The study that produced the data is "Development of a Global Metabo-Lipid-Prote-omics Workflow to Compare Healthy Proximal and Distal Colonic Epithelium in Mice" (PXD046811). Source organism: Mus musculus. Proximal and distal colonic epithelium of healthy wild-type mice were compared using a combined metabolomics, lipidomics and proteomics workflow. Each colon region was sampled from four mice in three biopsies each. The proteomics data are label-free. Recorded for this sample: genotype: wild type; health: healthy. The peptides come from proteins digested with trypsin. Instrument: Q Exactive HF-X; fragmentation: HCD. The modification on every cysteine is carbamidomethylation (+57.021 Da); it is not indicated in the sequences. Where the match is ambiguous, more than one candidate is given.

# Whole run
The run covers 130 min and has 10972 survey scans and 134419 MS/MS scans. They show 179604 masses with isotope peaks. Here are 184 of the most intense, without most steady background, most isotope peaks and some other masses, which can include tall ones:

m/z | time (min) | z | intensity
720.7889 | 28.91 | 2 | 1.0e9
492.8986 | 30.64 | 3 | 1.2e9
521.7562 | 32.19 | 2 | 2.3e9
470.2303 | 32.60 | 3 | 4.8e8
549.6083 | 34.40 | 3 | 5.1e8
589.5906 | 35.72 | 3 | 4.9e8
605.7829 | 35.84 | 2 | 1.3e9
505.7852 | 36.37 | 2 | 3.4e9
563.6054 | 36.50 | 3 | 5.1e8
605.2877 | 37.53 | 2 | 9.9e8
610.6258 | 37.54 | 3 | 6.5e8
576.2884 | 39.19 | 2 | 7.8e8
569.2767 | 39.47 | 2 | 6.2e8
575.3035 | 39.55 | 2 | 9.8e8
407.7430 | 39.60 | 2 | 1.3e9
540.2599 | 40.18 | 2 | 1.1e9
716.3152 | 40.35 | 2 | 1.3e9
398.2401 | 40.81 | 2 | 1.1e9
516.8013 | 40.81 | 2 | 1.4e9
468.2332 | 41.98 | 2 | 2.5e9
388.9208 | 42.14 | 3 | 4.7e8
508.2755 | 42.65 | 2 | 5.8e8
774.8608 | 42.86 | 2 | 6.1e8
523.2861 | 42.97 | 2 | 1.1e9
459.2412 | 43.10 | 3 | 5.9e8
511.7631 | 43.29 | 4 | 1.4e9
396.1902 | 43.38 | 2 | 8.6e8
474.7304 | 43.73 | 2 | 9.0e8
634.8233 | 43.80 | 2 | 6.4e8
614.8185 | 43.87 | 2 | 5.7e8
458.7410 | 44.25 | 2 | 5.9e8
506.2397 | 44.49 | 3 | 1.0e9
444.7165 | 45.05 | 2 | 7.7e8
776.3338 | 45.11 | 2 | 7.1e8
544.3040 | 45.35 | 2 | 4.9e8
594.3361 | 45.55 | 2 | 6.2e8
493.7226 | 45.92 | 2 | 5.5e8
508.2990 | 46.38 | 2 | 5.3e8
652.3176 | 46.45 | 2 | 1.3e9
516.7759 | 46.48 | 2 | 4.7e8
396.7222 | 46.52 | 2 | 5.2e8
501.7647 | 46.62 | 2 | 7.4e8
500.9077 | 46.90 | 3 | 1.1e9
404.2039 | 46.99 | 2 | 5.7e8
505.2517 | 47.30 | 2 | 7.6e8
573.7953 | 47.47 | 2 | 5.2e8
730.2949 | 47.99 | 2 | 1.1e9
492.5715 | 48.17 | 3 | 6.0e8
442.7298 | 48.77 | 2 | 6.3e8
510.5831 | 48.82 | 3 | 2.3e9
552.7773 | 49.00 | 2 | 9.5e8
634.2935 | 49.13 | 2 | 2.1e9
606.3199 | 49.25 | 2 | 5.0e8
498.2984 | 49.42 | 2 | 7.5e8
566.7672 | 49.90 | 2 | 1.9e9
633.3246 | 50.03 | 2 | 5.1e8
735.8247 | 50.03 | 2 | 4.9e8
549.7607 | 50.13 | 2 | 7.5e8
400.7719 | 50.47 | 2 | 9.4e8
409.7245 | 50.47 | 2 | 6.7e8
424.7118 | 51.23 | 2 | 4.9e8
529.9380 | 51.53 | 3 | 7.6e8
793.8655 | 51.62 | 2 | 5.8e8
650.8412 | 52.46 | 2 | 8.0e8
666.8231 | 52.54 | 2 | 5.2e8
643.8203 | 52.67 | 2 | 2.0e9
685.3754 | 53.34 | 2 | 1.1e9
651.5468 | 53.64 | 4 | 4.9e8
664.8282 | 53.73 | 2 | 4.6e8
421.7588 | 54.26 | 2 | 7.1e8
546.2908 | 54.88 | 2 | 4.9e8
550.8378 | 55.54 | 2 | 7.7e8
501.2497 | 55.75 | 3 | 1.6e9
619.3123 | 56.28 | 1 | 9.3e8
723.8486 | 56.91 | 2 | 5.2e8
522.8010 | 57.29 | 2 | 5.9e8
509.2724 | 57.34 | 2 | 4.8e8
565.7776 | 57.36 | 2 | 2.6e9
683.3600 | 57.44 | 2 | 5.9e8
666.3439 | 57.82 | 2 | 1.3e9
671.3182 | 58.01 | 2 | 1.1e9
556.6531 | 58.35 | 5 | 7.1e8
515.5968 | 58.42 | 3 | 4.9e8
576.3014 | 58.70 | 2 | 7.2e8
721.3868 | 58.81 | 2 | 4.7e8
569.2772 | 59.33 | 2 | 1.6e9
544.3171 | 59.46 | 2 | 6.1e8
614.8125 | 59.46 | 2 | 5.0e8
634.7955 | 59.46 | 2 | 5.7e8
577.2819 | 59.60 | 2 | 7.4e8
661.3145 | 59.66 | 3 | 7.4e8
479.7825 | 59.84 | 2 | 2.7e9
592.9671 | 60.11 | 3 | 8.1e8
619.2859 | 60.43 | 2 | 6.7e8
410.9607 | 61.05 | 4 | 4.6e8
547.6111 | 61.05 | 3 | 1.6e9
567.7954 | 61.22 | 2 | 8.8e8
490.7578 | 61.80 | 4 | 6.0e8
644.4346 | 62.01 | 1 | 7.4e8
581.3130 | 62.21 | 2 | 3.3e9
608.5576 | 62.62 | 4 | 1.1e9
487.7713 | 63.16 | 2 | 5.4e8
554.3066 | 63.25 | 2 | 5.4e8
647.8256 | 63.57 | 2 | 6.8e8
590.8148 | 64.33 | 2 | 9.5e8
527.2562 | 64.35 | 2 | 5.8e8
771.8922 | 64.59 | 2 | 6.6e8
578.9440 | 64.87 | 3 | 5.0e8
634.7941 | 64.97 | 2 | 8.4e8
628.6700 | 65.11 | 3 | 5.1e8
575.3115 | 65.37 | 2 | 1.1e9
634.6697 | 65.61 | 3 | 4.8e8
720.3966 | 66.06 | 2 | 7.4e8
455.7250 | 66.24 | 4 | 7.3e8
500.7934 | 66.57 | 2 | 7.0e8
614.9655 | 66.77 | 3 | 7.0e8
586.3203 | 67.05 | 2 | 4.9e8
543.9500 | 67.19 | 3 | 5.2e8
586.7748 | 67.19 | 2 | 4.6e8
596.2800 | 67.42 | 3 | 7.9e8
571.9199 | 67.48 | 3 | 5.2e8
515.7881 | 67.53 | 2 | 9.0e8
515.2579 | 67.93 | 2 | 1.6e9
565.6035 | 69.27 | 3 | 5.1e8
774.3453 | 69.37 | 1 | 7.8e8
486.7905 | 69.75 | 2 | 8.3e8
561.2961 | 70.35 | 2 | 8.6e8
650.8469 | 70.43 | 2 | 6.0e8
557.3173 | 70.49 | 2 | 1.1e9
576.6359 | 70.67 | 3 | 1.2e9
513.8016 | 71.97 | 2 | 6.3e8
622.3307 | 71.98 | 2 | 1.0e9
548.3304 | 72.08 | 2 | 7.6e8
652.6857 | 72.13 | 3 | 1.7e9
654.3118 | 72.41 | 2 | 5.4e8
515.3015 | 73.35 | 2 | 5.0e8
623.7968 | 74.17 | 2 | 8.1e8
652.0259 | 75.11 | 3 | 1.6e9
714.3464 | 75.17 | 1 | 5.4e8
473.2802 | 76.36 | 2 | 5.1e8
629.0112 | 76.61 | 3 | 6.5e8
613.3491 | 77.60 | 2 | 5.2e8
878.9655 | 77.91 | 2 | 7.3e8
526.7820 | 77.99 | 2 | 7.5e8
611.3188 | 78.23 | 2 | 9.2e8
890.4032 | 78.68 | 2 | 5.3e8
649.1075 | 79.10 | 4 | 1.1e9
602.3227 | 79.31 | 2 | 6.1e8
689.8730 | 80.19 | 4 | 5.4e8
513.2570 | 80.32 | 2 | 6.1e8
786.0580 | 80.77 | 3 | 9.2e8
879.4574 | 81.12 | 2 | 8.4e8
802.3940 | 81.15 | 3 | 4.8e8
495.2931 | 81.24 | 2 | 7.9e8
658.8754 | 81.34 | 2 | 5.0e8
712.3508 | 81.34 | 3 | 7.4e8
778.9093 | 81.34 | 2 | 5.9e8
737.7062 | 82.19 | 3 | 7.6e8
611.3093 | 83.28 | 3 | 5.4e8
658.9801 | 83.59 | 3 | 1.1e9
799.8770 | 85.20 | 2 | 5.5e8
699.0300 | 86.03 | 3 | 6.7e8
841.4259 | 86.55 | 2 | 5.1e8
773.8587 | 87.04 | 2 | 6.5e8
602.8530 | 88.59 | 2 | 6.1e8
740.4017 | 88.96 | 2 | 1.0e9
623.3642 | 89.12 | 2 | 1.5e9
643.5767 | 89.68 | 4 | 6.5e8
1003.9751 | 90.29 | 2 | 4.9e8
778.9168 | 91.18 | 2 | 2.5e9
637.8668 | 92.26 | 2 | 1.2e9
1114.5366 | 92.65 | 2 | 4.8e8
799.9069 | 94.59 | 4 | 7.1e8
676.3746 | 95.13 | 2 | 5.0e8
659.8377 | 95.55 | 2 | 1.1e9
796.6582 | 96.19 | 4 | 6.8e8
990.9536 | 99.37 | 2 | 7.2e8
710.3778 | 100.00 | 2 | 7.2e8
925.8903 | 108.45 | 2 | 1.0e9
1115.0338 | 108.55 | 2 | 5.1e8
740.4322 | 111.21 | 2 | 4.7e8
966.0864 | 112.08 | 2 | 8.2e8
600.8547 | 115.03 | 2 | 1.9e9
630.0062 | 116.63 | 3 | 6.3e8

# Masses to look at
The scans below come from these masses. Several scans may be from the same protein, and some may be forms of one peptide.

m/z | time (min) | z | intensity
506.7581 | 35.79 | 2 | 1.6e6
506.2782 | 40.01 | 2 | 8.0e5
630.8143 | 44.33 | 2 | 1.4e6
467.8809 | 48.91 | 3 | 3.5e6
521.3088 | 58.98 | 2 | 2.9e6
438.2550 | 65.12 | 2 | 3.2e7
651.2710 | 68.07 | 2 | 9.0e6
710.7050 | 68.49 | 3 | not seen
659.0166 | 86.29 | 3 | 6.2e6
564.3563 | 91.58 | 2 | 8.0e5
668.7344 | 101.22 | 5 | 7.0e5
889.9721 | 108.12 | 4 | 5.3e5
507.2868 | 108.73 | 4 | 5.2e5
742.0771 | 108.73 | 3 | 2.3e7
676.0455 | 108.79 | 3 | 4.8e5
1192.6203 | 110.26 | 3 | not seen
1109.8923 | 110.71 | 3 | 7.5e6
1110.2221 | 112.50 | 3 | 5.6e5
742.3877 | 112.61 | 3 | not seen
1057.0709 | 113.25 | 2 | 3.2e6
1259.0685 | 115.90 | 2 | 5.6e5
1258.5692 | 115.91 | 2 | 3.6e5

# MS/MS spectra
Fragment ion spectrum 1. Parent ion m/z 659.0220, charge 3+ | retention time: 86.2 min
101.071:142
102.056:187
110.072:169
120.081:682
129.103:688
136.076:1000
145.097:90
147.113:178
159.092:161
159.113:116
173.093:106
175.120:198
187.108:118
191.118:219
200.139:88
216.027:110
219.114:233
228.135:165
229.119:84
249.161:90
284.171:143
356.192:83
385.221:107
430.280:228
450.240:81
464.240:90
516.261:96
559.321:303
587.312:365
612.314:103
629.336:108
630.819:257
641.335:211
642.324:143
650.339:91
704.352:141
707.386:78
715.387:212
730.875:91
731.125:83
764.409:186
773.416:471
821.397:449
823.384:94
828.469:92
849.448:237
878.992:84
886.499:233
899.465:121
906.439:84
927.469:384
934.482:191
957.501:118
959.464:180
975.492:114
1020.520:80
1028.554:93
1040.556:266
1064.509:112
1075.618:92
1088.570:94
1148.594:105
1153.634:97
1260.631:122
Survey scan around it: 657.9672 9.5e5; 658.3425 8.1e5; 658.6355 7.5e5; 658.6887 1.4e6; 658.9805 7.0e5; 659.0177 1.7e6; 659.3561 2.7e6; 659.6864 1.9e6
Suggested sequence: GLVHTQAGYLLYAAMTHK via the M+1 peak (prob. 0.90)
Peak assignments: 147.113 [y1 +K], 284.171 [y2 +H], 385.221 [y3 +T], 516.261 [y4 +M], 821.397 [y7 +YAA], 934.482 [y8 +L], 707.386 [b7], 764.409 [b8 +G], 927.469 [b9 +Y], 464.240 [b9 2+], 1040.556 [b10 +L], 1153.634 [b11 +L], 129.103 [y1-H2O], 650.339 [b12-NH3 2+], 101.071 [imm. Q], 110.072 [imm. H], 136.076 [imm. Y]

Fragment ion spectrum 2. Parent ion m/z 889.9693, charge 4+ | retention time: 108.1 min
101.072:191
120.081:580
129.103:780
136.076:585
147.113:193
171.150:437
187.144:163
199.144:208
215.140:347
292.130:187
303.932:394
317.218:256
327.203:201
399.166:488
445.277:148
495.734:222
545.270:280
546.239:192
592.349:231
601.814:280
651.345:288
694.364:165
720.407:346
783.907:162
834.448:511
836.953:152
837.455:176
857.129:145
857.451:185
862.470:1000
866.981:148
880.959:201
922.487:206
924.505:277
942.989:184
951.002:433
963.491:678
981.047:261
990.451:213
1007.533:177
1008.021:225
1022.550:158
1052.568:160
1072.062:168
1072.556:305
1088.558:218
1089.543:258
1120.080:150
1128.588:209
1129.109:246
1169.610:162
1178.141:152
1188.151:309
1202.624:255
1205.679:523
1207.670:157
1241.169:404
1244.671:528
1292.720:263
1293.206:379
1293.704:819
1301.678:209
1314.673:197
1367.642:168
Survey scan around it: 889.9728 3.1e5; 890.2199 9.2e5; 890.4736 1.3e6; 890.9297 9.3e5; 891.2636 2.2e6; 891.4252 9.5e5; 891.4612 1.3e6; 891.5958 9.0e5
Suggested sequence: KSDFNGLNNVLVIELGGNPLKNSGIENGAFQGLK (prob. 0.90)
Source protein: Decorin (Dcn, P28654)
Peak assignments: 147.113 [y1 +K], 317.218 [y3 +GL], 445.277 [y4 +Q], 592.349 [y5 +F], 720.407 [y7 +GA], 834.448 [y8 +N], 963.491 [y9 +E], 836.953 [y16 2+], 922.487 [y18 2+ +GN], 951.002 [y19 2+ +G], 1007.533 [y20 2+ +L], 1072.062 [y21 2+ +E], 1128.588 [y22 2+ +I], 1178.141 [y23 2+ +V], 990.451 [b9], 495.734 [b9 2+], 1089.543 [b10 +V], 545.270 [b10 2+], 1202.624 [b11 +L], 601.814 [b11 2+], 1301.678 [b12 +V], 651.345 [b12 2+], 857.451 [b16 2+], 942.989 [b18 2+ +GN], 1241.169 [b24 2+], 129.103 [y1-H2O], 1120.080 [y22-NH3 2+], 1169.610 [y23-NH3 2+], 327.203 [internal-NVL], 101.072 [imm. Q], 120.081 [imm. F], 837.455 [y16 2+ isotope], 1072.556 [y21 2+ isotope]

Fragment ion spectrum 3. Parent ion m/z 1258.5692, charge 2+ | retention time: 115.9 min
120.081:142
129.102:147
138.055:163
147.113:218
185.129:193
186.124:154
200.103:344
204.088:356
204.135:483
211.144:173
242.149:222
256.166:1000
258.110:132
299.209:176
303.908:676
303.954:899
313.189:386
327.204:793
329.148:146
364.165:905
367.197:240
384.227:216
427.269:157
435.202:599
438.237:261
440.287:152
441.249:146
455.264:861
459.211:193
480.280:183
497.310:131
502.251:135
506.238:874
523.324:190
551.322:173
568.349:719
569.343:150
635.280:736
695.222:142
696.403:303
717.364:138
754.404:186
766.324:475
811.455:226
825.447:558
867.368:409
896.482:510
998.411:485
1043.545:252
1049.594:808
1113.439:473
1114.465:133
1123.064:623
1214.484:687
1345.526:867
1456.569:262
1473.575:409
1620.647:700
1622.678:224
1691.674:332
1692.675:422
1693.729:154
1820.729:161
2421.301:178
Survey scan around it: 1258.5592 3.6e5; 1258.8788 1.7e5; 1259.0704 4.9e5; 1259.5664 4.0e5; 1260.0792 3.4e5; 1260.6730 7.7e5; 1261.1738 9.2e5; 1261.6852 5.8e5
Suggested sequence: AALAQLQEAFQMTDMTMEAACGK (prob. 0.99)
Source protein: Perilipin-4 (Plin4, O88492)
Peak assignments: 147.113 [y1 +K], 204.135 [y2 +G], 364.165 [y3 +C], 435.202 [y4 +A], 506.238 [y5 +A], 635.280 [y6 +E], 766.324 [y7 +M], 867.368 [y8 +T], 998.411 [y9 +M], 1113.439 [y10 +D], 1214.484 [y11 +T], 1345.526 [y12 +M], 1473.575 [y13 +Q], 1620.647 [y14 +F], 1691.674 [y15 +A], 1820.729 [y16 +E], 256.166 [b3 +AAL], 327.204 [b4 +A], 455.264 [b5 +Q], 568.349 [b6 +L], 696.403 [b7 +Q], 825.447 [b8 +E], 896.482 [b9 +A], 1043.545 [b10 +F], 129.102 [y1-H2O], 186.124 [y2-H2O], 1456.569 [y13-NH3], 438.237 [b5-NH3], 551.322 [b6-NH3], 299.209 [a4], 427.269 [a5], 185.129 [internal-AL], 200.103 [internal-AQ], 242.149 [internal-QL], 258.110 [internal-QE], 313.189 [internal-LAQ], 329.148 [internal-QEA], 384.227 [internal-ALAQ], 441.249 [internal-AQLQ], 120.081 [imm. F], 1692.675 [y15 isotope]

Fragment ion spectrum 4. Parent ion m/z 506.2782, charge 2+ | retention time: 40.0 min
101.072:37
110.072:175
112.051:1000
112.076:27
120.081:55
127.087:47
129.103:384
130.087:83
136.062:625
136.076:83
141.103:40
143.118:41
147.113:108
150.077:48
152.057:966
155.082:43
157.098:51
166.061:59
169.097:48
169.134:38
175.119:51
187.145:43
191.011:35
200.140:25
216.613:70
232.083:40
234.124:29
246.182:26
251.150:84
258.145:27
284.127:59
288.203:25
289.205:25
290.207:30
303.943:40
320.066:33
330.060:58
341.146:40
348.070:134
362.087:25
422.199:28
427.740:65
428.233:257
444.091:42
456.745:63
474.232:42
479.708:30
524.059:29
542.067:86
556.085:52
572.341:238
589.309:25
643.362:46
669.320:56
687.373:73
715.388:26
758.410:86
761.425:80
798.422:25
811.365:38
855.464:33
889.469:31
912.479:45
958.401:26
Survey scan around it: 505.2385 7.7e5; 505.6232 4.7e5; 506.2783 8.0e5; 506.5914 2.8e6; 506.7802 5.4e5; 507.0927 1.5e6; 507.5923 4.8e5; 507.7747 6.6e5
Suggested sequence: VGPARVPCR (prob. 0.99)
Source protein: Adaptor-related protein complex 5, beta 1 subunit (Ap5b1, A0A494B8Y9)
Peak assignments: 175.119 [y1 +R], 687.373 [y5], 758.410 [y6 +A], 855.464 [y7 +P], 428.233 [y7 2+], 912.479 [y8 +G], 456.745 [y8 2+], 157.098 [b2 +VG], 129.103 [a2]

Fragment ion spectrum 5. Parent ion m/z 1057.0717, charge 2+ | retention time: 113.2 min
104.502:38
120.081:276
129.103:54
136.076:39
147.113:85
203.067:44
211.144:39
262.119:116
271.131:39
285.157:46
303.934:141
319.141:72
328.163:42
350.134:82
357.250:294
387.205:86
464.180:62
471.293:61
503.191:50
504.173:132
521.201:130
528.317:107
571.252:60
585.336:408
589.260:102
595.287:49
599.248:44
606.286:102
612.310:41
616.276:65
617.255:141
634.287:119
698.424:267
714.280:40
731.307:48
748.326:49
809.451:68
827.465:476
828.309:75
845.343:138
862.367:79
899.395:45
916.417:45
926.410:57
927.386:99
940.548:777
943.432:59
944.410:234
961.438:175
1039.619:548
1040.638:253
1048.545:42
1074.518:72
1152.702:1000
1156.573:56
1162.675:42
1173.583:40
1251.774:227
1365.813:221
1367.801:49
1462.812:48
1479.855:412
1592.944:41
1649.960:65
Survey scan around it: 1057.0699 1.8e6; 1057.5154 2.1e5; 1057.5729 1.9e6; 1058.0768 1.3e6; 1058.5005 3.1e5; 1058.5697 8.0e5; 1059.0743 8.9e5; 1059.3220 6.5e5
Suggested sequence: SDFNGLNNVLVIELGGNPLK (prob. 0.99)
Source protein: Decorin (Dcn, P28654)
Peak assignments: 147.113 [y1 +K], 357.250 [y3 +PL], 471.293 [y4 +N], 528.317 [y5 +G], 585.336 [y6 +G], 698.424 [y7 +L], 827.465 [y8 +E], 940.548 [y9 +I], 1039.619 [y10 +V], 1152.702 [y11 +L], 1251.774 [y12 +V], 1365.813 [y13 +N], 1479.855 [y14 +N], 1592.944 [y15 +L], 1649.960 [y16 +G], 203.067 [b2 +SD], 350.134 [b3 +F], 464.180 [b4 +N], 521.201 [b5 +G], 634.287 [b6 +L], 748.326 [b7 +N], 862.367 [b8 +N], 961.438 [b9 +V], 1074.518 [b10 +L], 1173.583 [b11 +V], 129.103 [y1-H2O], 809.451 [y8-H2O], 1462.812 [y14-NH3], 503.191 [b5-H2O], 504.173 [b5-NH3], 616.276 [b6-H2O], 617.255 [b6-NH3], 731.307 [b7-NH3], 845.343 [b8-NH3], 943.432 [b9-H2O], 944.410 [b9-NH3], 1156.573 [b11-NH3], 606.286 [a6], 1048.545 [parent-NH3 2+], 211.144 [internal-PL], 262.119 [internal-FN], 285.157 [internal-NGL], 319.141 [internal-FNG], 328.163 [internal-NNV], 120.081 [imm. F]

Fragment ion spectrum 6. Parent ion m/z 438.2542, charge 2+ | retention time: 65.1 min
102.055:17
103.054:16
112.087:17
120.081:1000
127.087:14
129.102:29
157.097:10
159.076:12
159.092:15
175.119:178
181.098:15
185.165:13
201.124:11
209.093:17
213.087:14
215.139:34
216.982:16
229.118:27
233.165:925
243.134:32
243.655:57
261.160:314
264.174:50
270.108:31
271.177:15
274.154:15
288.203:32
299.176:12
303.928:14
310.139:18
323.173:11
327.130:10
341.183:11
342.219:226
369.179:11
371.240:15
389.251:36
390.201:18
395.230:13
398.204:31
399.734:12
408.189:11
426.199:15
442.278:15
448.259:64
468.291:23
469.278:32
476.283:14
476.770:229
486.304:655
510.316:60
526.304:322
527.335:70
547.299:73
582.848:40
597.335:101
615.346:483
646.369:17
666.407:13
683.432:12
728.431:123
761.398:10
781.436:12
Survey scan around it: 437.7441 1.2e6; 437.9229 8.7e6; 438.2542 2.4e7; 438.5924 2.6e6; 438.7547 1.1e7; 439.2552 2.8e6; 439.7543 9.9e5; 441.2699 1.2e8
Suggested sequence: FLEPTLR (prob. 0.99)
Source protein: Aspartate--tRNA ligase, cytoplasmic (Dars1, Q922B2)
Peak assignments: 175.119 [y1 +R], 288.203 [y2 +L], 389.251 [y3 +T], 486.304 [y4 +P], 243.655 [y4 2+], 615.346 [y5 +E], 728.431 [y6 +L], 261.160 [b2 +FL], 390.201 [b3 +E], 271.177 [y2-NH3], 371.240 [y3-H2O], 468.291 [y4-H2O], 469.278 [y4-NH3], 597.335 [y5-H2O], 233.165 [a2], 215.139 [internal-TL], 243.134 [internal-LE], 102.055 [imm. E], 112.087 [imm. R-NH3], 120.081 [imm. F]

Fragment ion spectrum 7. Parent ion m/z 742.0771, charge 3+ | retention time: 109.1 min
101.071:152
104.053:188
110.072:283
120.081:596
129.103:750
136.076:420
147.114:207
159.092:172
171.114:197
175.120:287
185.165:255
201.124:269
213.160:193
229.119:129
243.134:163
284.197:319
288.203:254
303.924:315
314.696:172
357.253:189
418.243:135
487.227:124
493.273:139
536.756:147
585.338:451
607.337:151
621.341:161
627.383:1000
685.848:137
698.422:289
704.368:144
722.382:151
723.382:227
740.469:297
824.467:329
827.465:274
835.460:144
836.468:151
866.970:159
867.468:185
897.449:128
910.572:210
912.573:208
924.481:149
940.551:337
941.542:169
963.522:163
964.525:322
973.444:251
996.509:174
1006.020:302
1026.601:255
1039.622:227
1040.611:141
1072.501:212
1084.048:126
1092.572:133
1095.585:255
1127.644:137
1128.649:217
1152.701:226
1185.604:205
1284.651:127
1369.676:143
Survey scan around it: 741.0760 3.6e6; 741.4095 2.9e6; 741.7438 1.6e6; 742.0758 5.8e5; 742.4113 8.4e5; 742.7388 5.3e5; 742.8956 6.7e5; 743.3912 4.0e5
Suggested sequence: KSDFNGLN[Ammonia-loss]NVLVIELGGNPLK (prob. 0.15); else KSDFNGLNN[Ammonia-loss]VLVIELGGNPLK (prob. 0.15); else KSDFN[Ammonia-loss]GLNNVLVIELGGNPLK (prob. 0.10)
The site of the modification is ambiguous.
Source protein: Decorin (Dcn, P28654), if the peptide is right
Peak assignments under the best match: 147.114 [y1 +K], 357.253 [y3 +PL], 585.338 [y6 +GGN], 698.422 [y7 +L], 827.465 [y8 +E], 940.551 [y9 +I], 1039.622 [y10 +V], 1152.701 [y11 +L], 973.444 [b9], 487.227 [b9 2+], 1072.501 [b10 +V], 536.756 [b10 2+], 1185.604 [b11 +L], 1284.651 [b12 +V], 129.103 [y1-H2O], 120.081 [imm. F]

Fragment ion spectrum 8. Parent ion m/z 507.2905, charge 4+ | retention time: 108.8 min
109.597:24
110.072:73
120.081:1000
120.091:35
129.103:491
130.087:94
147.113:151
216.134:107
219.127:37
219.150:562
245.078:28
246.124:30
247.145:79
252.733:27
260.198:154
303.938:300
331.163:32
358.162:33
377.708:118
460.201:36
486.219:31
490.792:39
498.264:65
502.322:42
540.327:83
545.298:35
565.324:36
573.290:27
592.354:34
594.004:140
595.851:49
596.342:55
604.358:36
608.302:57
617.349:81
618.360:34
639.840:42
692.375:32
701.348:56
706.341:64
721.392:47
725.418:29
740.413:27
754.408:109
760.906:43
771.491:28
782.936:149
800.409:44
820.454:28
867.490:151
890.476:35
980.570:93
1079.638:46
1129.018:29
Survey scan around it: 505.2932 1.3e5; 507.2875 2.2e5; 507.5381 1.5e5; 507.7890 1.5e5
Suggested sequence: FVSKDELQVLLHDLELK (prob. 0.90)
Source protein: SUN domain-containing protein 1 (Sun1, Q9D666)
Peak assignments: 147.113 [y1 +K], 260.198 [y2 +L], 502.322 [y4 +LE], 617.349 [y5 +D], 754.408 [y6 +H], 377.708 [y6 2+], 867.490 [y7 +L], 980.570 [y8 +L], 490.792 [y8 2+], 1079.638 [y9 +V], 540.327 [y9 2+], 604.358 [y10 2+ +Q], 725.418 [y12 2+ +EL], 782.936 [y13 2+ +D], 594.004 [y15 3+ +SK], 247.145 [b2 +FV], 706.341 [b6], 129.103 [y1-H2O], 130.087 [y1-NH3], 595.851 [y10-NH3 2+], 219.150 [a2], 216.134 [internal-SK], 245.078 [internal-DE], 331.163 [internal-SKD], 358.162 [internal-DEL], 460.201 [internal-SKDE], 486.219 [internal-DELQ], 110.072 [imm. H], 120.081 [imm. F]

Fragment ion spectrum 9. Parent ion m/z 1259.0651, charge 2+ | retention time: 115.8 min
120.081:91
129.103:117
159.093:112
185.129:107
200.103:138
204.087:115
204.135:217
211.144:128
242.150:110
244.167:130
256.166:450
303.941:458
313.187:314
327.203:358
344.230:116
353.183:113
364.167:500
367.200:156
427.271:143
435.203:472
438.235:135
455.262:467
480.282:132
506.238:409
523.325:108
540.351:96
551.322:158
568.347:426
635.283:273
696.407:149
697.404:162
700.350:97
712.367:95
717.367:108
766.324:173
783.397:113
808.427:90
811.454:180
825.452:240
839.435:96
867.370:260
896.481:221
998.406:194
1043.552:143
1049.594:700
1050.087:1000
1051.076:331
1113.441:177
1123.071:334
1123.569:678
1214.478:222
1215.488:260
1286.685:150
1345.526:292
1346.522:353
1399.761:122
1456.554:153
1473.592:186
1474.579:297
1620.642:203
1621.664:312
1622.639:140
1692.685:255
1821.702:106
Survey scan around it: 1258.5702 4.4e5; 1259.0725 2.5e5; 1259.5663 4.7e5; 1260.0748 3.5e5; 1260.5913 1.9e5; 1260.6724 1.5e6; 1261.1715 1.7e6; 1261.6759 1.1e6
Relative to scan 3, this peptide measures about 0.99 Da heavier. The peaks in common include that scan's y5, y6, y7, y8, y9, y10, y11 and y12. Moved by the same mass: scan 3's y13 to 1474.579, y15 to 1692.685, y16 to 1821.702.
Suggested sequence: AALAQLQEAFQ[Deamidated]MTDMTMEAACGK (prob. 0.80); else AALAQLQEAFQMTDMTMEAACGK via the M+1 peak (prob. 0.15)
A deamidated peptide is hard to tell from a heavier isotope of the unmodified one.
Source protein: Perilipin-4 (Plin4, O88492)
Peak assignments under the best match: 204.135 [y2 +GK], 364.167 [y3 +C], 435.203 [y4 +A], 506.238 [y5 +A], 635.283 [y6 +E], 766.324 [y7 +M], 867.370 [y8 +T], 998.406 [y9 +M], 1113.441 [y10 +D], 1214.478 [y11 +T], 1345.526 [y12 +M], 1474.579 [y13 +Q[Deamidated]], 1692.685 [y15 +AF], 1821.702 [y16 +E], 256.166 [b3 +AAL], 327.203 [b4 +A], 455.262 [b5 +Q], 568.347 [b6 +L], 696.407 [b7 +Q], 825.452 [b8 +E], 896.481 [b9 +A], 1043.552 [b10 +F], 129.103 [y1-H2O], 1456.554 [y13-H2O], 438.235 [b5-NH3], 551.322 [b6-NH3], 808.427 [b8-NH3], 540.351 [a6], 185.129 [internal-AL], 200.103 [internal-AQ], 242.150 [internal-QL], 313.187 [internal-LAQ], 120.081 [imm. F], 1215.488 [y11 isotope], 1346.522 [y12 isotope]

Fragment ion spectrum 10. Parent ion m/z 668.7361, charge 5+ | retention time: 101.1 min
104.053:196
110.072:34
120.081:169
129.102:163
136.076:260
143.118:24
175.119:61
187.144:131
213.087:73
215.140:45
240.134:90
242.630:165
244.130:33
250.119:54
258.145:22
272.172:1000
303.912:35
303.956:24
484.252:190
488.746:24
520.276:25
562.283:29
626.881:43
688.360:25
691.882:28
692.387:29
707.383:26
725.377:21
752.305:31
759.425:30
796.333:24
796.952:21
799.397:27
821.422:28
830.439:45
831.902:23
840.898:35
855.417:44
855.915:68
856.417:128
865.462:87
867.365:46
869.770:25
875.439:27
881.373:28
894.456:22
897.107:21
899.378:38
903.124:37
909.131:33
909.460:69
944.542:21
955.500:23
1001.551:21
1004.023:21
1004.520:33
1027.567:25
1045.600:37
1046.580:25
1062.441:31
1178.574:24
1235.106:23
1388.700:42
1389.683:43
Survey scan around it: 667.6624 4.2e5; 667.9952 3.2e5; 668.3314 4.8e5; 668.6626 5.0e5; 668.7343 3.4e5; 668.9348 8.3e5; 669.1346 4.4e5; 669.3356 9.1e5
Suggested sequence: EKYDTDFYVLDKYPLAVRPFYTMPDPR (prob. 0.90)
Source protein: Aspartate--tRNA ligase, cytoplasmic (Dars1, Q922B2)
Peak assignments: 175.119 [y1 +R], 272.172 [y2 +P], 484.252 [y4 +PD], 242.630 [y4 2+], 725.377 [y12 2+], 830.439 [y14 2+ +PL], 258.145 [b2 +EK], 752.305 [b6], 899.378 [b7 +F], 1062.441 [b8 +Y], 840.898 [b13 2+], 875.439 [b21 3+], 909.131 [b22 3+ +T], 821.422 [y14-H2O 2+], 240.134 [b2-H2O], 881.373 [b7-H2O], 831.902 [b13-H2O 2+], 213.087 [internal-PD], 244.130 [internal-DK], 520.276 [internal-LDKY], 104.053 [imm. M], 120.081 [imm. F], 136.076 [imm. Y], 909.460 [b22 3+ isotope]

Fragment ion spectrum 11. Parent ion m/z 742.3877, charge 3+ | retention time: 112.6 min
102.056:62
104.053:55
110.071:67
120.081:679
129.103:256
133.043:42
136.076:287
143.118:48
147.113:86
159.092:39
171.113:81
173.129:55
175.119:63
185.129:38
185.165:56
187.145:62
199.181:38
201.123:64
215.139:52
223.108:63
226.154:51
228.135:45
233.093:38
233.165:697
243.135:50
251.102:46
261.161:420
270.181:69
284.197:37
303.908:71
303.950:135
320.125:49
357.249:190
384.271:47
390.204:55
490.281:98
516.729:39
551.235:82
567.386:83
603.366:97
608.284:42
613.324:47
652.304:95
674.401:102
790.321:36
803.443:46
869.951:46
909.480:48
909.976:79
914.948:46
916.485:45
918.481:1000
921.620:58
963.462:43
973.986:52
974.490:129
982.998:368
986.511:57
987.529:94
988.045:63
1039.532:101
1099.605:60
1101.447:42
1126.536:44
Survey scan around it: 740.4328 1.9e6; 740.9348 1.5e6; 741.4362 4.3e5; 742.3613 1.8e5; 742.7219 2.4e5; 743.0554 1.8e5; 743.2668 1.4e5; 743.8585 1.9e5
Against scan 6, this peptide measures about 1349.65 Da heavier. Shared peaks include scan 6's b2, b3 and y1. Shifted by that mass, divided by the ion's charge: that scan's y4 2+ to 918.481 (y15 2+ here).
Suggested sequence: FLEPTLRLEYCEALAMLR (prob. 0.99)
Source protein: Aspartate--tRNA ligase, cytoplasmic (Dars1, Q922B2)
Peak assignments: 175.119 [y1 +R], 490.281 [y4 +AML], 603.366 [y5 +L], 674.401 [y6 +A], 803.443 [y7 +E], 963.462 [y8 +C], 1126.536 [y9 +Y], 869.951 [y14 2+], 918.481 [y15 2+ +P], 982.998 [y16 2+ +E], 1039.532 [y17 2+ +L], 261.161 [b2 +FL], 390.204 [b3 +E], 1099.605 [b9], 909.480 [y15-H2O 2+], 909.976 [y15-NH3 2+], 973.986 [y16-H2O 2+], 974.490 [y16-NH3 2+], 233.165 [a2], 185.129 [internal-AL], 187.145 [internal-TL-CO], 215.139 [internal-TL], 243.135 [internal-LE], 102.056 [imm. E], 104.053 [imm. M], 120.081 [imm. F], 133.043 [imm. C(cam)], 136.076 [imm. Y]

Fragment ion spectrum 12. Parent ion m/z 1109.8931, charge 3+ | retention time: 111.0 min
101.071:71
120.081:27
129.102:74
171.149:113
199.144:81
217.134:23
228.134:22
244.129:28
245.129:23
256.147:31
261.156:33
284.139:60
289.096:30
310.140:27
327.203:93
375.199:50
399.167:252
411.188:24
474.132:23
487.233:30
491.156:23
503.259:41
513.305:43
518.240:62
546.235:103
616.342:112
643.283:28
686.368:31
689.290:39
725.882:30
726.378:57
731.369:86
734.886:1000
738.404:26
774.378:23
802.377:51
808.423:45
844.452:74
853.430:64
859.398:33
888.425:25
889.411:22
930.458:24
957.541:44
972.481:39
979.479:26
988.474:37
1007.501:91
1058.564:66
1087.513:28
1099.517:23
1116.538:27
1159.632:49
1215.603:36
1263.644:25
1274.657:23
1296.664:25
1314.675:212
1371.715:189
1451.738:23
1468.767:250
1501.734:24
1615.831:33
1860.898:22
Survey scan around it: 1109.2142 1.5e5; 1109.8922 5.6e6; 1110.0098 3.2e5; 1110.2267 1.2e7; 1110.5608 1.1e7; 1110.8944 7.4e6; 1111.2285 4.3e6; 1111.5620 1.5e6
Suggested sequence: VVQCSDLGLDKVPWDFPPDTTLLDLQNNK (prob. 0.99)
Source protein: Decorin (Dcn, P28654)
Peak assignments: 261.156 [y2 +NK], 375.199 [y3 +N], 503.259 [y4 +Q], 616.342 [y5 +L], 731.369 [y6 +D], 844.452 [y7 +L], 957.541 [y8 +L], 1159.632 [y10 +TT], 1274.657 [y11 +D], 1371.715 [y12 +P], 1468.767 [y13 +P], 734.886 [y13 2+], 1615.831 [y14 +F], 808.423 [y14 2+], 1007.501 [y17 2+ +PWD], 1263.644 [y22 2+], 199.144 [b2 +VV], 327.203 [b3 +Q], 487.233 [b4 +C], 689.290 [b6 +SD], 802.377 [b7 +L], 859.398 [b8 +G], 972.481 [b9 +L], 1087.513 [b10 +D], 1215.603 [b11 +K], 1314.675 [b12 +V], 930.458 [b16 2+], 129.102 [y1-H2O], 244.129 [y2-NH3], 1451.738 [y13-NH3], 725.882 [y13-H2O 2+], 726.378 [y13-NH3 2+], 1296.664 [b12-H2O], 171.149 [a2], 774.378 [a7], 217.134 [internal-FP-CO], 228.134 [internal-VQ], 245.129 [internal-FP], 256.147 [internal-PW-CO], 284.139 [internal-PW], 289.096 [internal-QC], 310.140 [internal-PPD], 399.167 [internal-PWD], 411.188 [internal-PPDT], 491.156 [internal-QCSD], 546.235 [internal-PWDF], 101.071 [imm. Q], 120.081 [imm. F]

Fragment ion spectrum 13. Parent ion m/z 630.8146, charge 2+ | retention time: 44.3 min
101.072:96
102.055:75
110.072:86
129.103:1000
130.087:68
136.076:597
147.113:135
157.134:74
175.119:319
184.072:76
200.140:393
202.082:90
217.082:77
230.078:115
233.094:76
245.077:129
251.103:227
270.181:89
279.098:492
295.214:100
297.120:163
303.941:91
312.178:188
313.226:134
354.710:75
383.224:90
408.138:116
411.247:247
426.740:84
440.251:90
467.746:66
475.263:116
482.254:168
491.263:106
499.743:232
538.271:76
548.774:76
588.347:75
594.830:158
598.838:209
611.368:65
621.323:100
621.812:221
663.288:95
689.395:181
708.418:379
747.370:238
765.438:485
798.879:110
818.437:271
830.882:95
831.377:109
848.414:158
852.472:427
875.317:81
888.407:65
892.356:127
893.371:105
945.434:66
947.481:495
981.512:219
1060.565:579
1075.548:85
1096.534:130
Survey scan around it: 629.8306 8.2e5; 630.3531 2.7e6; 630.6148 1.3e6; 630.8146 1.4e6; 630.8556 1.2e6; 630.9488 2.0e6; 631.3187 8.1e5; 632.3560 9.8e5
Suggested sequence: QGQVTPTELCK (prob. 0.99)
Source protein: Glutamyl-tRNA(Gln) amidotransferase subunit A, mitochondrial (Qrsl1, Q9CZN8)
Peak assignments: 147.113 [y1 +K], 747.370 [y6], 848.414 [y7 +T], 947.481 [y8 +V], 1075.548 [y9 +Q], 538.271 [y9 2+], 129.103 [y1-H2O], 130.087 [y1-NH3], 831.377 [y7-NH3], 297.120 [b3-NH3], 101.072 [a1], 621.812 [parent-H2O 2+], 102.055 [imm. E]
Further peaks fit a co-eluting peptide: AKLEETITQAR [z=2] - 175.119 [y1], 200.140 [b2], 475.263 [y4], 588.347 [y5], 689.395 [y6], 818.437 [y7], 1060.565 [y9]

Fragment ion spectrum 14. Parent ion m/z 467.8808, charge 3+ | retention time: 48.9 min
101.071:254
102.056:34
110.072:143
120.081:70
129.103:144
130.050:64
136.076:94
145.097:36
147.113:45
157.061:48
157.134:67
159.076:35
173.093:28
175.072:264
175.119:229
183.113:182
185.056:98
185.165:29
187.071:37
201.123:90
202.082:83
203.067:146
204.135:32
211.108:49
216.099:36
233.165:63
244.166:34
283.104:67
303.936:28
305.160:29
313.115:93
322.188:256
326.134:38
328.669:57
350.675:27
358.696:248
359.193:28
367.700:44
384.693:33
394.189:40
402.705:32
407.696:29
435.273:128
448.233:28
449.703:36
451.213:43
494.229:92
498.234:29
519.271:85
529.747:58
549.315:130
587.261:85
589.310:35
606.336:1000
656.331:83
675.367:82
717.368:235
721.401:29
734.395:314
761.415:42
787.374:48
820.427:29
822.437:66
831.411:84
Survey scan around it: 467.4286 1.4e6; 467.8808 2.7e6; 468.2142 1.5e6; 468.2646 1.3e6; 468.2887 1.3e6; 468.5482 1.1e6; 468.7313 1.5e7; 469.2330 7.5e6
Suggested sequence: EVDAAEMHAICR (prob. 0.99)
Source protein: Extracellular superoxide dismutase [Cu-Zn] (Sod3, O09164)
Peak assignments: 175.119 [y1 +R], 448.233 [y3 +IC], 519.271 [y4 +A], 656.331 [y5 +H], 328.669 [y5 2+], 787.374 [y6 +M], 394.189 [y6 2+], 494.229 [y8 2+ +AE], 529.747 [y9 2+ +A], 587.261 [y10 2+ +D], 449.703 [y7-H2O 2+], 211.108 [b2-H2O], 326.134 [b3-H2O], 102.056 [a1], 201.123 [a2], 110.072 [imm. H]
Further peaks fit a co-eluting peptide: DSQGNLFR [z=2] - 203.067 [b2], 322.188 [y2], 435.273 [y3], 549.315 [y4], 606.336 [y5], 734.395 [y6]

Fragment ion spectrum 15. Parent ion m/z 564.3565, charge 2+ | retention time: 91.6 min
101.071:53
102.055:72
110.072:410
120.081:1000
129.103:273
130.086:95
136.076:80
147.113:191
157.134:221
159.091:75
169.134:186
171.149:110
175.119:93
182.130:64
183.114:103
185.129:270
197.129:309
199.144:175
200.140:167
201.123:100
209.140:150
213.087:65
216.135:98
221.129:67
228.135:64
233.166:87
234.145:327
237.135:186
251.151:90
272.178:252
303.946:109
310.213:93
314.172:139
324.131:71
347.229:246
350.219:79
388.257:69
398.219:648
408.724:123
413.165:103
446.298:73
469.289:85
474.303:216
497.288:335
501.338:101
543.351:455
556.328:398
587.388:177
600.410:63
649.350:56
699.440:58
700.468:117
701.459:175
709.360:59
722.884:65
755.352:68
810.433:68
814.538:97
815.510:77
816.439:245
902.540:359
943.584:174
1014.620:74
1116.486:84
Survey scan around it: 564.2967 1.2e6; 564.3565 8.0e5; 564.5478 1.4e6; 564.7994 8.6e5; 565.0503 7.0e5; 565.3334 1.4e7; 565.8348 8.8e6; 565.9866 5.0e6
Suggested sequence: LAELTVLLQK (prob. 0.99)
Source protein: SUN domain-containing protein 1 (Sun1, Q9D666)
Peak assignments: 147.113 [y1 +K], 388.257 [y3 +LQ], 501.338 [y4 +L], 600.410 [y5 +V], 701.459 [y6 +T], 814.538 [y7 +L], 943.584 [y8 +E], 1014.620 [y9 +A], 185.129 [b2 +LA], 314.172 [b3 +E], 129.103 [y1-H2O], 130.086 [y1-NH3], 157.134 [a2], 101.071 [imm. Q], 102.055 [imm. E]

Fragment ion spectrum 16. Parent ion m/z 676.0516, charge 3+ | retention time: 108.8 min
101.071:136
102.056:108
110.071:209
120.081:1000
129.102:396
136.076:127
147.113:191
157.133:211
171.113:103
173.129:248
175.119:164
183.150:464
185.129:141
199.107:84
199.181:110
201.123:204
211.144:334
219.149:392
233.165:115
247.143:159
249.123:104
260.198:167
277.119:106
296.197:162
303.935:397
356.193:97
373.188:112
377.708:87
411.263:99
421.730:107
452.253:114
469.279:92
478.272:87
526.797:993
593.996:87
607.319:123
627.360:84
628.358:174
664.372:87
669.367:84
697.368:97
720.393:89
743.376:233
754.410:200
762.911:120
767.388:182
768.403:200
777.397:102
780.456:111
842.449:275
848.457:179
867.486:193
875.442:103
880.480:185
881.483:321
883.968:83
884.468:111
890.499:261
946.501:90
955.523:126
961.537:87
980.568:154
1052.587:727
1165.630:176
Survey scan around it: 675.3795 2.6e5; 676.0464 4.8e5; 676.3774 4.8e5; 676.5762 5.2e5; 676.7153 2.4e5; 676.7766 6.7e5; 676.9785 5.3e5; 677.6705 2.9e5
The same neutral mass as scan 8, in a different charge state and at about the same time. The peaks in common include that scan's b2, y1, y2, y6, y6 2+, y7, y8 and y15 3+.
Suggested sequence: FVSKDELQVLLHDLELK (prob. 0.90)
Source protein: SUN domain-containing protein 1 (Sun1, Q9D666)
Peak assignments: 147.113 [y1 +K], 260.198 [y2 +L], 754.410 [y6], 377.708 [y6 2+], 867.486 [y7 +L], 980.568 [y8 +L], 890.499 [y15 2+], 593.996 [y15 3+], 247.143 [b2 +FV], 762.911 [b13 2+], 883.968 [b15 2+ +LE], 129.102 [y1-H2O], 881.483 [y15-H2O 2+], 628.358 [b11-NH3 2+], 875.442 [b15-NH3 2+], 219.149 [a2], 101.071 [imm. Q], 102.056 [imm. E], 110.071 [imm. H], 120.081 [imm. F], 884.468 [b15 2+ isotope]

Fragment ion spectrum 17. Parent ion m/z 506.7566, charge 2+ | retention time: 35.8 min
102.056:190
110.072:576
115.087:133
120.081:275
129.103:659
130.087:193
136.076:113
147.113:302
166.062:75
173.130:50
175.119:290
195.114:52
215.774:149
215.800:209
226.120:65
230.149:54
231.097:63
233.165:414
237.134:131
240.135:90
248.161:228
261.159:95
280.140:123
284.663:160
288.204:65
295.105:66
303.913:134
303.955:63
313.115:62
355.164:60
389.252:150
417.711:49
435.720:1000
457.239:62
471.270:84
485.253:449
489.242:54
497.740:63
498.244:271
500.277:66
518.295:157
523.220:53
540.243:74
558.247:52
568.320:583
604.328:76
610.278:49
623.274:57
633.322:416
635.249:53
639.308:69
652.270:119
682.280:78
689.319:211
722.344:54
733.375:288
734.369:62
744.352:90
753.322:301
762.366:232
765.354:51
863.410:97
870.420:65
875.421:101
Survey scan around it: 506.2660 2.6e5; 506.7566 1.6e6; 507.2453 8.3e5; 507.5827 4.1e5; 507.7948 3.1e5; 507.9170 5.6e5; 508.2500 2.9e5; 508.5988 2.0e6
Suggested sequence: [Carbamyl]-VHENEITK (prob. 0.90)
Source protein: Decorin (Dcn, P28654)
Peak assignments: 147.113 [y1 +K], 248.161 [y2 +T], 604.328 [y5 +NEI], 733.375 [y6 +E], 435.720 [y7 2+ +H], 280.140 [b2 +[Carbamyl]-VH], 652.270 [b5 +ENE], 765.354 [b6 +I], 129.103 [y1-H2O], 130.087 [y1-NH3], 230.149 [y2-H2O], 237.134 [y4-NH3 2+], 635.249 [b5-NH3], 115.087 [a1], 498.244 [parent-NH3 2+], 102.056 [imm. E], 110.072 [imm. H]

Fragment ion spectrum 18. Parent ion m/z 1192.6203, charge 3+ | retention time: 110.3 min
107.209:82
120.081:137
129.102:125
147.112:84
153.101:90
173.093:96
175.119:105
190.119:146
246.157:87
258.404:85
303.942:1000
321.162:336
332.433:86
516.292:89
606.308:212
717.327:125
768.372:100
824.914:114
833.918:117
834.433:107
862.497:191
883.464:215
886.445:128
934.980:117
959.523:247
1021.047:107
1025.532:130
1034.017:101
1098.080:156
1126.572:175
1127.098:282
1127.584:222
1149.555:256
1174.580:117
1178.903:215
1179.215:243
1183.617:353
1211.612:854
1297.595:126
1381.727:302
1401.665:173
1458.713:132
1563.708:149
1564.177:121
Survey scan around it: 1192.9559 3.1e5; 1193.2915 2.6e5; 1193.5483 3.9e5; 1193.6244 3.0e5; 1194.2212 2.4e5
Suggested sequence: LCTLAHQLHAAYSSLVTSLQGLPEVQQQAGQAR (prob. 0.90)
Source protein: Perilipin-4 (Plin4, O88492)
Peak assignments: 175.119 [y1 +R], 246.157 [y2 +A], 886.445 [y8], 1211.612 [y11 +PEV], 606.308 [y11 2+], 1381.727 [y13 +GL], 833.918 [b15 2+], 883.464 [b16 2+ +V], 1098.080 [b20 2+], 1126.572 [b21 2+ +G], 1127.584 [b10-H2O], 768.372 [b14-H2O 2+], 824.914 [b15-H2O 2+], 1025.532 [b19-NH3 2+]

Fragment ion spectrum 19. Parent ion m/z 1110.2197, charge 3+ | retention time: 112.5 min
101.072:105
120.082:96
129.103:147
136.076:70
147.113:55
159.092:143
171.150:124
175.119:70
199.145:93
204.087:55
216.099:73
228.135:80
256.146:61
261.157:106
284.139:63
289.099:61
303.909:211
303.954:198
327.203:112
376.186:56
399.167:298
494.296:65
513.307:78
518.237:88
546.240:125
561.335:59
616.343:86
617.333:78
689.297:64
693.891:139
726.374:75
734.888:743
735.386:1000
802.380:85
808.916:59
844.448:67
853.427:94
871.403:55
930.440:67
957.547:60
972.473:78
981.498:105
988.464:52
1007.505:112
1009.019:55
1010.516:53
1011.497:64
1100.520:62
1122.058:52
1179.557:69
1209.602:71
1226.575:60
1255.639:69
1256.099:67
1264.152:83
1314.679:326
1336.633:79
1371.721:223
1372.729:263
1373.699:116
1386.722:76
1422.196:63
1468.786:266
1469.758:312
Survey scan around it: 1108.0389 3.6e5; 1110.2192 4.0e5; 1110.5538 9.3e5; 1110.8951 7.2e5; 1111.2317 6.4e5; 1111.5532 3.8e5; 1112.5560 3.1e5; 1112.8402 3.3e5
Suggested sequence: VVQCSDLGLDKVPWDFPPDTTLLDLQNNK via the M+1 peak (prob. 0.45)
Source protein: Decorin (Dcn, P28654), if the peptide is right
Peak assignments: 147.113 [y1 +K], 261.157 [y2 +N], 616.343 [y5 +LQN], 844.448 [y7 +LD], 957.547 [y8 +L], 1371.721 [y12], 1468.786 [y13 +P], 734.888 [y13 2+], 1007.505 [y17 2+], 199.145 [b2 +VV], 327.203 [b3 +Q], 689.297 [b6 +CSD], 802.380 [b7 +L], 1314.679 [b12], 129.103 [y1-H2O], 726.374 [y13-NH3 2+], 171.150 [a2], 399.167 [internal-PWD], 546.240 [internal-PWDF], 101.072 [imm. Q], 120.082 [imm. F], 159.092 [imm. W], 735.386 [y13 2+ isotope], 1372.729 [y12 isotope]

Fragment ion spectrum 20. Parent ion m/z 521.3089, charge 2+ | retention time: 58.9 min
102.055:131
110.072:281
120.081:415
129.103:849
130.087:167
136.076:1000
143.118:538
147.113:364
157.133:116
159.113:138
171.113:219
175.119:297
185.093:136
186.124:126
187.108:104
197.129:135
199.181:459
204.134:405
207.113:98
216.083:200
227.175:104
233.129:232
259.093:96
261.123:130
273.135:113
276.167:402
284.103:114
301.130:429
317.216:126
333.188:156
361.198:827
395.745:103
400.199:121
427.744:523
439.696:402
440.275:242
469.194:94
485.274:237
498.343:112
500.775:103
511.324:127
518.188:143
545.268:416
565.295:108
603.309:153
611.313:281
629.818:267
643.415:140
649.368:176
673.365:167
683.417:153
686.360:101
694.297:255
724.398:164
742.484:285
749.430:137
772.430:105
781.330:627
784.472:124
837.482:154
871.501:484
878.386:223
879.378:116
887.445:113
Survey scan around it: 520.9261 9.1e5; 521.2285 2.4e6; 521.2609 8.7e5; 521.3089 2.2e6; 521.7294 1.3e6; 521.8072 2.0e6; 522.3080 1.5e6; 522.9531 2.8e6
Suggested sequence: AVSTANPLLR (prob. 0.90); else RIPEDILGK via the M+1 peak (prob. 0.05)
The evidence is split between these peptides.
Source protein: Partitioning defective 6 homolog beta (Pard6b, Q9JK83)
Peak assignments under the best match: 175.119 [y1 +R], 498.343 [y4 +PLL], 683.417 [y6 +AN], 784.472 [y7 +T], 871.501 [y8 +S], 171.113 [b2 +AV], 427.744 [y8-NH3 2+], 143.118 [a2]

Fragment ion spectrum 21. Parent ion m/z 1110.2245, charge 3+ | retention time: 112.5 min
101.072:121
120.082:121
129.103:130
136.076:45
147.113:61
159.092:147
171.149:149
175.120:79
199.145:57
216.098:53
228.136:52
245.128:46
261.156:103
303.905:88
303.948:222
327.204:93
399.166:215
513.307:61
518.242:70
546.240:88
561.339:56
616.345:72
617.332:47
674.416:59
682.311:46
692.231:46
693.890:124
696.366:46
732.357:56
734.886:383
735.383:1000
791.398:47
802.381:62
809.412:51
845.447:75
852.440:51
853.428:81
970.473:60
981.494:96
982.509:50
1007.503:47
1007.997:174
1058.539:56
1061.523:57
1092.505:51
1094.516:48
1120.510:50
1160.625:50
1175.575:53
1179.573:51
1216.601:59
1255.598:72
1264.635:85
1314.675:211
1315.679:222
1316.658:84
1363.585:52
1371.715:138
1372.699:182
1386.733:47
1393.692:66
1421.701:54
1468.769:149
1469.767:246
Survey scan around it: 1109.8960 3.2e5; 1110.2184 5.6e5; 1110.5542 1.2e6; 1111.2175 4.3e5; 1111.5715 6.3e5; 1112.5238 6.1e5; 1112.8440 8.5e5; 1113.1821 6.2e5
Relative to scan 12, this peptide measures about 0.99 Da heavier. Shared peaks include that scan's b2, b3, b7, b12 and y2. Shifted by that mass: scan 12's y5 to 617.332, y6 to 732.357, y7 to 845.447, y10 to 1160.625, y12 to 1372.699.
Suggested sequence: VVQCSDLGLDKVPWDFPPDTTLLDLQN[Deamidated]NK (prob. 0.75); else VVQCSDLGLDKVPWDFPPDTTLLDLQ[Deamidated]NNK (prob. 0.10); else VVQCSDLGLDKVPWDFPPDTTLLDLQNN[Deamidated]K (prob. 0.05)
The site of the modification is ambiguous.
Source protein: Decorin (Dcn, P28654)
Peak assignments under the best match: 147.113 [y1 +K], 261.156 [y2 +N], 617.332 [y5 +LQN[Deamidated]], 732.357 [y6 +D], 845.447 [y7 +L], 1160.625 [y10 +TTL], 1372.699 [y12 +PD], 1469.767 [y13 +P], 735.383 [y13 2+], 1007.997 [y17 2+], 1421.701 [y25 2+], 199.145 [b2 +VV], 327.204 [b3 +Q], 802.381 [b7], 1314.675 [b12], 129.103 [y1-H2O], 970.473 [b17-NH3 2+], 171.149 [a2], 228.136 [internal-VQ], 245.128 [internal-FP], 399.166 [internal-PWD], 546.240 [internal-PWDF], 101.072 [imm. Q], 120.082 [imm. F], 159.092 [imm. W], 1315.679 [b12 isotope]

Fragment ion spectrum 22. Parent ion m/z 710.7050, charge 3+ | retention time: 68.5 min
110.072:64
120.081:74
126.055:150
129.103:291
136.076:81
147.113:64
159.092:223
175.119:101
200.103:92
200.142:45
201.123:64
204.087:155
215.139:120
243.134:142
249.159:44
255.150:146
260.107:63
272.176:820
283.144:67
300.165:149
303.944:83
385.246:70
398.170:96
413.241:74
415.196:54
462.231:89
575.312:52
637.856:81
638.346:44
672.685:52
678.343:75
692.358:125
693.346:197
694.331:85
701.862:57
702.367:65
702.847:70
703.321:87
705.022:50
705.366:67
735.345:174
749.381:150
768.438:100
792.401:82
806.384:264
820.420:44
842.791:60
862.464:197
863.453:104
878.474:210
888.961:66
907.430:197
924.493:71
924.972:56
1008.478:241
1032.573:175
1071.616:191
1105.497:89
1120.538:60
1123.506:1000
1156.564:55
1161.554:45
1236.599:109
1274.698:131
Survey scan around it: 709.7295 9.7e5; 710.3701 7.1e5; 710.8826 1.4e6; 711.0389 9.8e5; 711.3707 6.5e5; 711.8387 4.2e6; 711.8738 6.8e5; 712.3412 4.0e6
Suggested sequence: NPAAHCGIVGFKPSYGLVSR (prob. 0.90)
Source protein: Glutamyl-tRNA(Gln) amidotransferase subunit A, mitochondrial (Qrsl1, Q9CZN8)
Peak assignments: 175.119 [y1 +R], 878.474 [y8], 820.420 [y15 2+], 888.961 [y16 2+ +H], 924.493 [y17 2+ +A], 672.685 [y19 3+ +PA], 283.144 [b3 +NPA], 255.150 [a3], 705.022 [parent-NH3 3+], 110.072 [imm. H], 120.081 [imm. F], 136.076 [imm. Y]

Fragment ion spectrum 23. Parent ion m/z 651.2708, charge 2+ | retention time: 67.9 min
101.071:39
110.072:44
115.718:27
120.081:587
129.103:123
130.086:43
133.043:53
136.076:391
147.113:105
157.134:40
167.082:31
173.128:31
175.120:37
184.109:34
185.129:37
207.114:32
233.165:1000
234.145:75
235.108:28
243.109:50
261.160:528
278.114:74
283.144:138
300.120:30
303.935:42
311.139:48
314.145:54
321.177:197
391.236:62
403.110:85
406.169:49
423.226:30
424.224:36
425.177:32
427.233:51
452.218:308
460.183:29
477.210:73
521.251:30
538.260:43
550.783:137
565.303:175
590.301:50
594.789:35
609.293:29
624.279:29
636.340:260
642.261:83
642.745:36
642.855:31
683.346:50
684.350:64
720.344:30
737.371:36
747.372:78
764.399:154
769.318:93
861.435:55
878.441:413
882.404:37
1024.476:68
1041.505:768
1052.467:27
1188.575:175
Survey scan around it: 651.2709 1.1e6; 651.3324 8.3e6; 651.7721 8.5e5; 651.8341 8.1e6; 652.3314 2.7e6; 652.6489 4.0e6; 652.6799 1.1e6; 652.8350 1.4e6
Suggested sequence: QMCICADFEK (prob. 0.99)
Source protein: Aspartate--tRNA ligase, cytoplasmic (Dars1, Q922B2)
Peak assignments: 147.113 [y1 +K], 423.226 [y3 +FE], 538.260 [y4 +D], 609.293 [y5 +A], 769.318 [y6 +C], 882.404 [y7 +I], 129.103 [y1-H2O], 130.086 [y1-NH3], 403.110 [b3-NH3], 101.071 [a1], 642.261 [parent-H2O 2+], 120.081 [imm. F], 133.043 [imm. C(cam)]
Further peaks fit a co-eluting peptide: IFYNQAIMSSK [z=2] - 234.145 [y2], 261.160 [b2], 321.177 [y3], 424.224 [b3], 452.218 [y4], 565.303 [y5], 636.340 [y6], 764.399 [y7], 878.441 [y8], 1041.505 [y9], 1188.575 [y10]

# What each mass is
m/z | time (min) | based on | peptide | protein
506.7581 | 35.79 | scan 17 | [Carbamyl]-VHENEITK | Dcn
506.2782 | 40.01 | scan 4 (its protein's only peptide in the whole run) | VGPARVPCR | Ap5b1 (rests on one peptide)
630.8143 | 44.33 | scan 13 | QGQVTPTELCK | Qrsl1
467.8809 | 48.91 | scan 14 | EVDAAEMHAICR | Sod3
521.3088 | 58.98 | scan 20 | AVSTANPLLR | Pard6b
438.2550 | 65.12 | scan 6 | FLEPTLR | Dars1
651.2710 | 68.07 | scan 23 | QMCICADFEK | Dars1
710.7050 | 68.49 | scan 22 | NPAAHCGIVGFKPSYGLVSR | Qrsl1
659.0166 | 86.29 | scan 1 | GLVHTQAGYLLYAAMTHK via the M+1 peak | -
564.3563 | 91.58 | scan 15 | LAELTVLLQK | Sun1
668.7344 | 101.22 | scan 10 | EKYDTDFYVLDKYPLAVRPFYTMPDPR | Dars1
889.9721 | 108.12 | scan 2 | KSDFNGLNNVLVIELGGNPLKNSGIENGAFQGLK | Dcn
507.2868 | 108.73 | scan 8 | FVSKDELQVLLHDLELK | Sun1
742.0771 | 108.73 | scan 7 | KSDFNGLN[Ammonia-loss]NVLVIELGGNPLK (only a guess) | Dcn, if the peptide is right
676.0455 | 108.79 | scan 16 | FVSKDELQVLLHDLELK | Sun1
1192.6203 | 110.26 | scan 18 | LCTLAHQLHAAYSSLVTSLQGLPEVQQQAGQAR | Plin4
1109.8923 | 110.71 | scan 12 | VVQCSDLGLDKVPWDFPPDTTLLDLQNNK | Dcn
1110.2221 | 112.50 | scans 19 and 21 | VVQCSDLGLDKVPWDFPPDTTLLDLQN[Deamidated]NK (site uncertain) | Dcn
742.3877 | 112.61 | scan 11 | FLEPTLRLEYCEALAMLR | Dars1
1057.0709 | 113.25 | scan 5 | SDFNGLNNVLVIELGGNPLK | Dcn
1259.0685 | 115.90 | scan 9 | AALAQLQEAFQ[Deamidated]MTDMTMEAACGK (uncertain) | Plin4
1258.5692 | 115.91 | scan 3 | AALAQLQEAFQMTDMTMEAACGK | Plin4

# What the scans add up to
- Scans 2, 5, 12, 17 and 21: 4 peptides of Decorin (Dcn, P28654). These scans cover residues 59-87, 152-159 and 162-195 of its 354 residues. Scans 7 and 19 may belong here too.
- Scans 3, 9 and 18: 2 peptides of Perilipin-4 (Plin4, O88492). These scans cover residues 1256-1278 and 1306-1338 of its 1403 residues.
- Scans 6, 10, 11 and 23: 4 peptides of Aspartate--tRNA ligase, cytoplasmic (Dars1, Q922B2). These scans cover residues 255-264, 339-356 and 382-408 of its 501 residues.
- Scans 8, 15 and 16: 2 peptides of SUN domain-containing protein 1 (Sun1, Q9D666). These scans cover residues 508-517 and 670-686 of its 913 residues.
- Scans 13 and 22: 2 peptides of Glutamyl-tRNA(Gln) amidotransferase subunit A, mitochondrial (Qrsl1, Q9CZN8). These scans cover residues 15-25 and 195-214 of its 525 residues.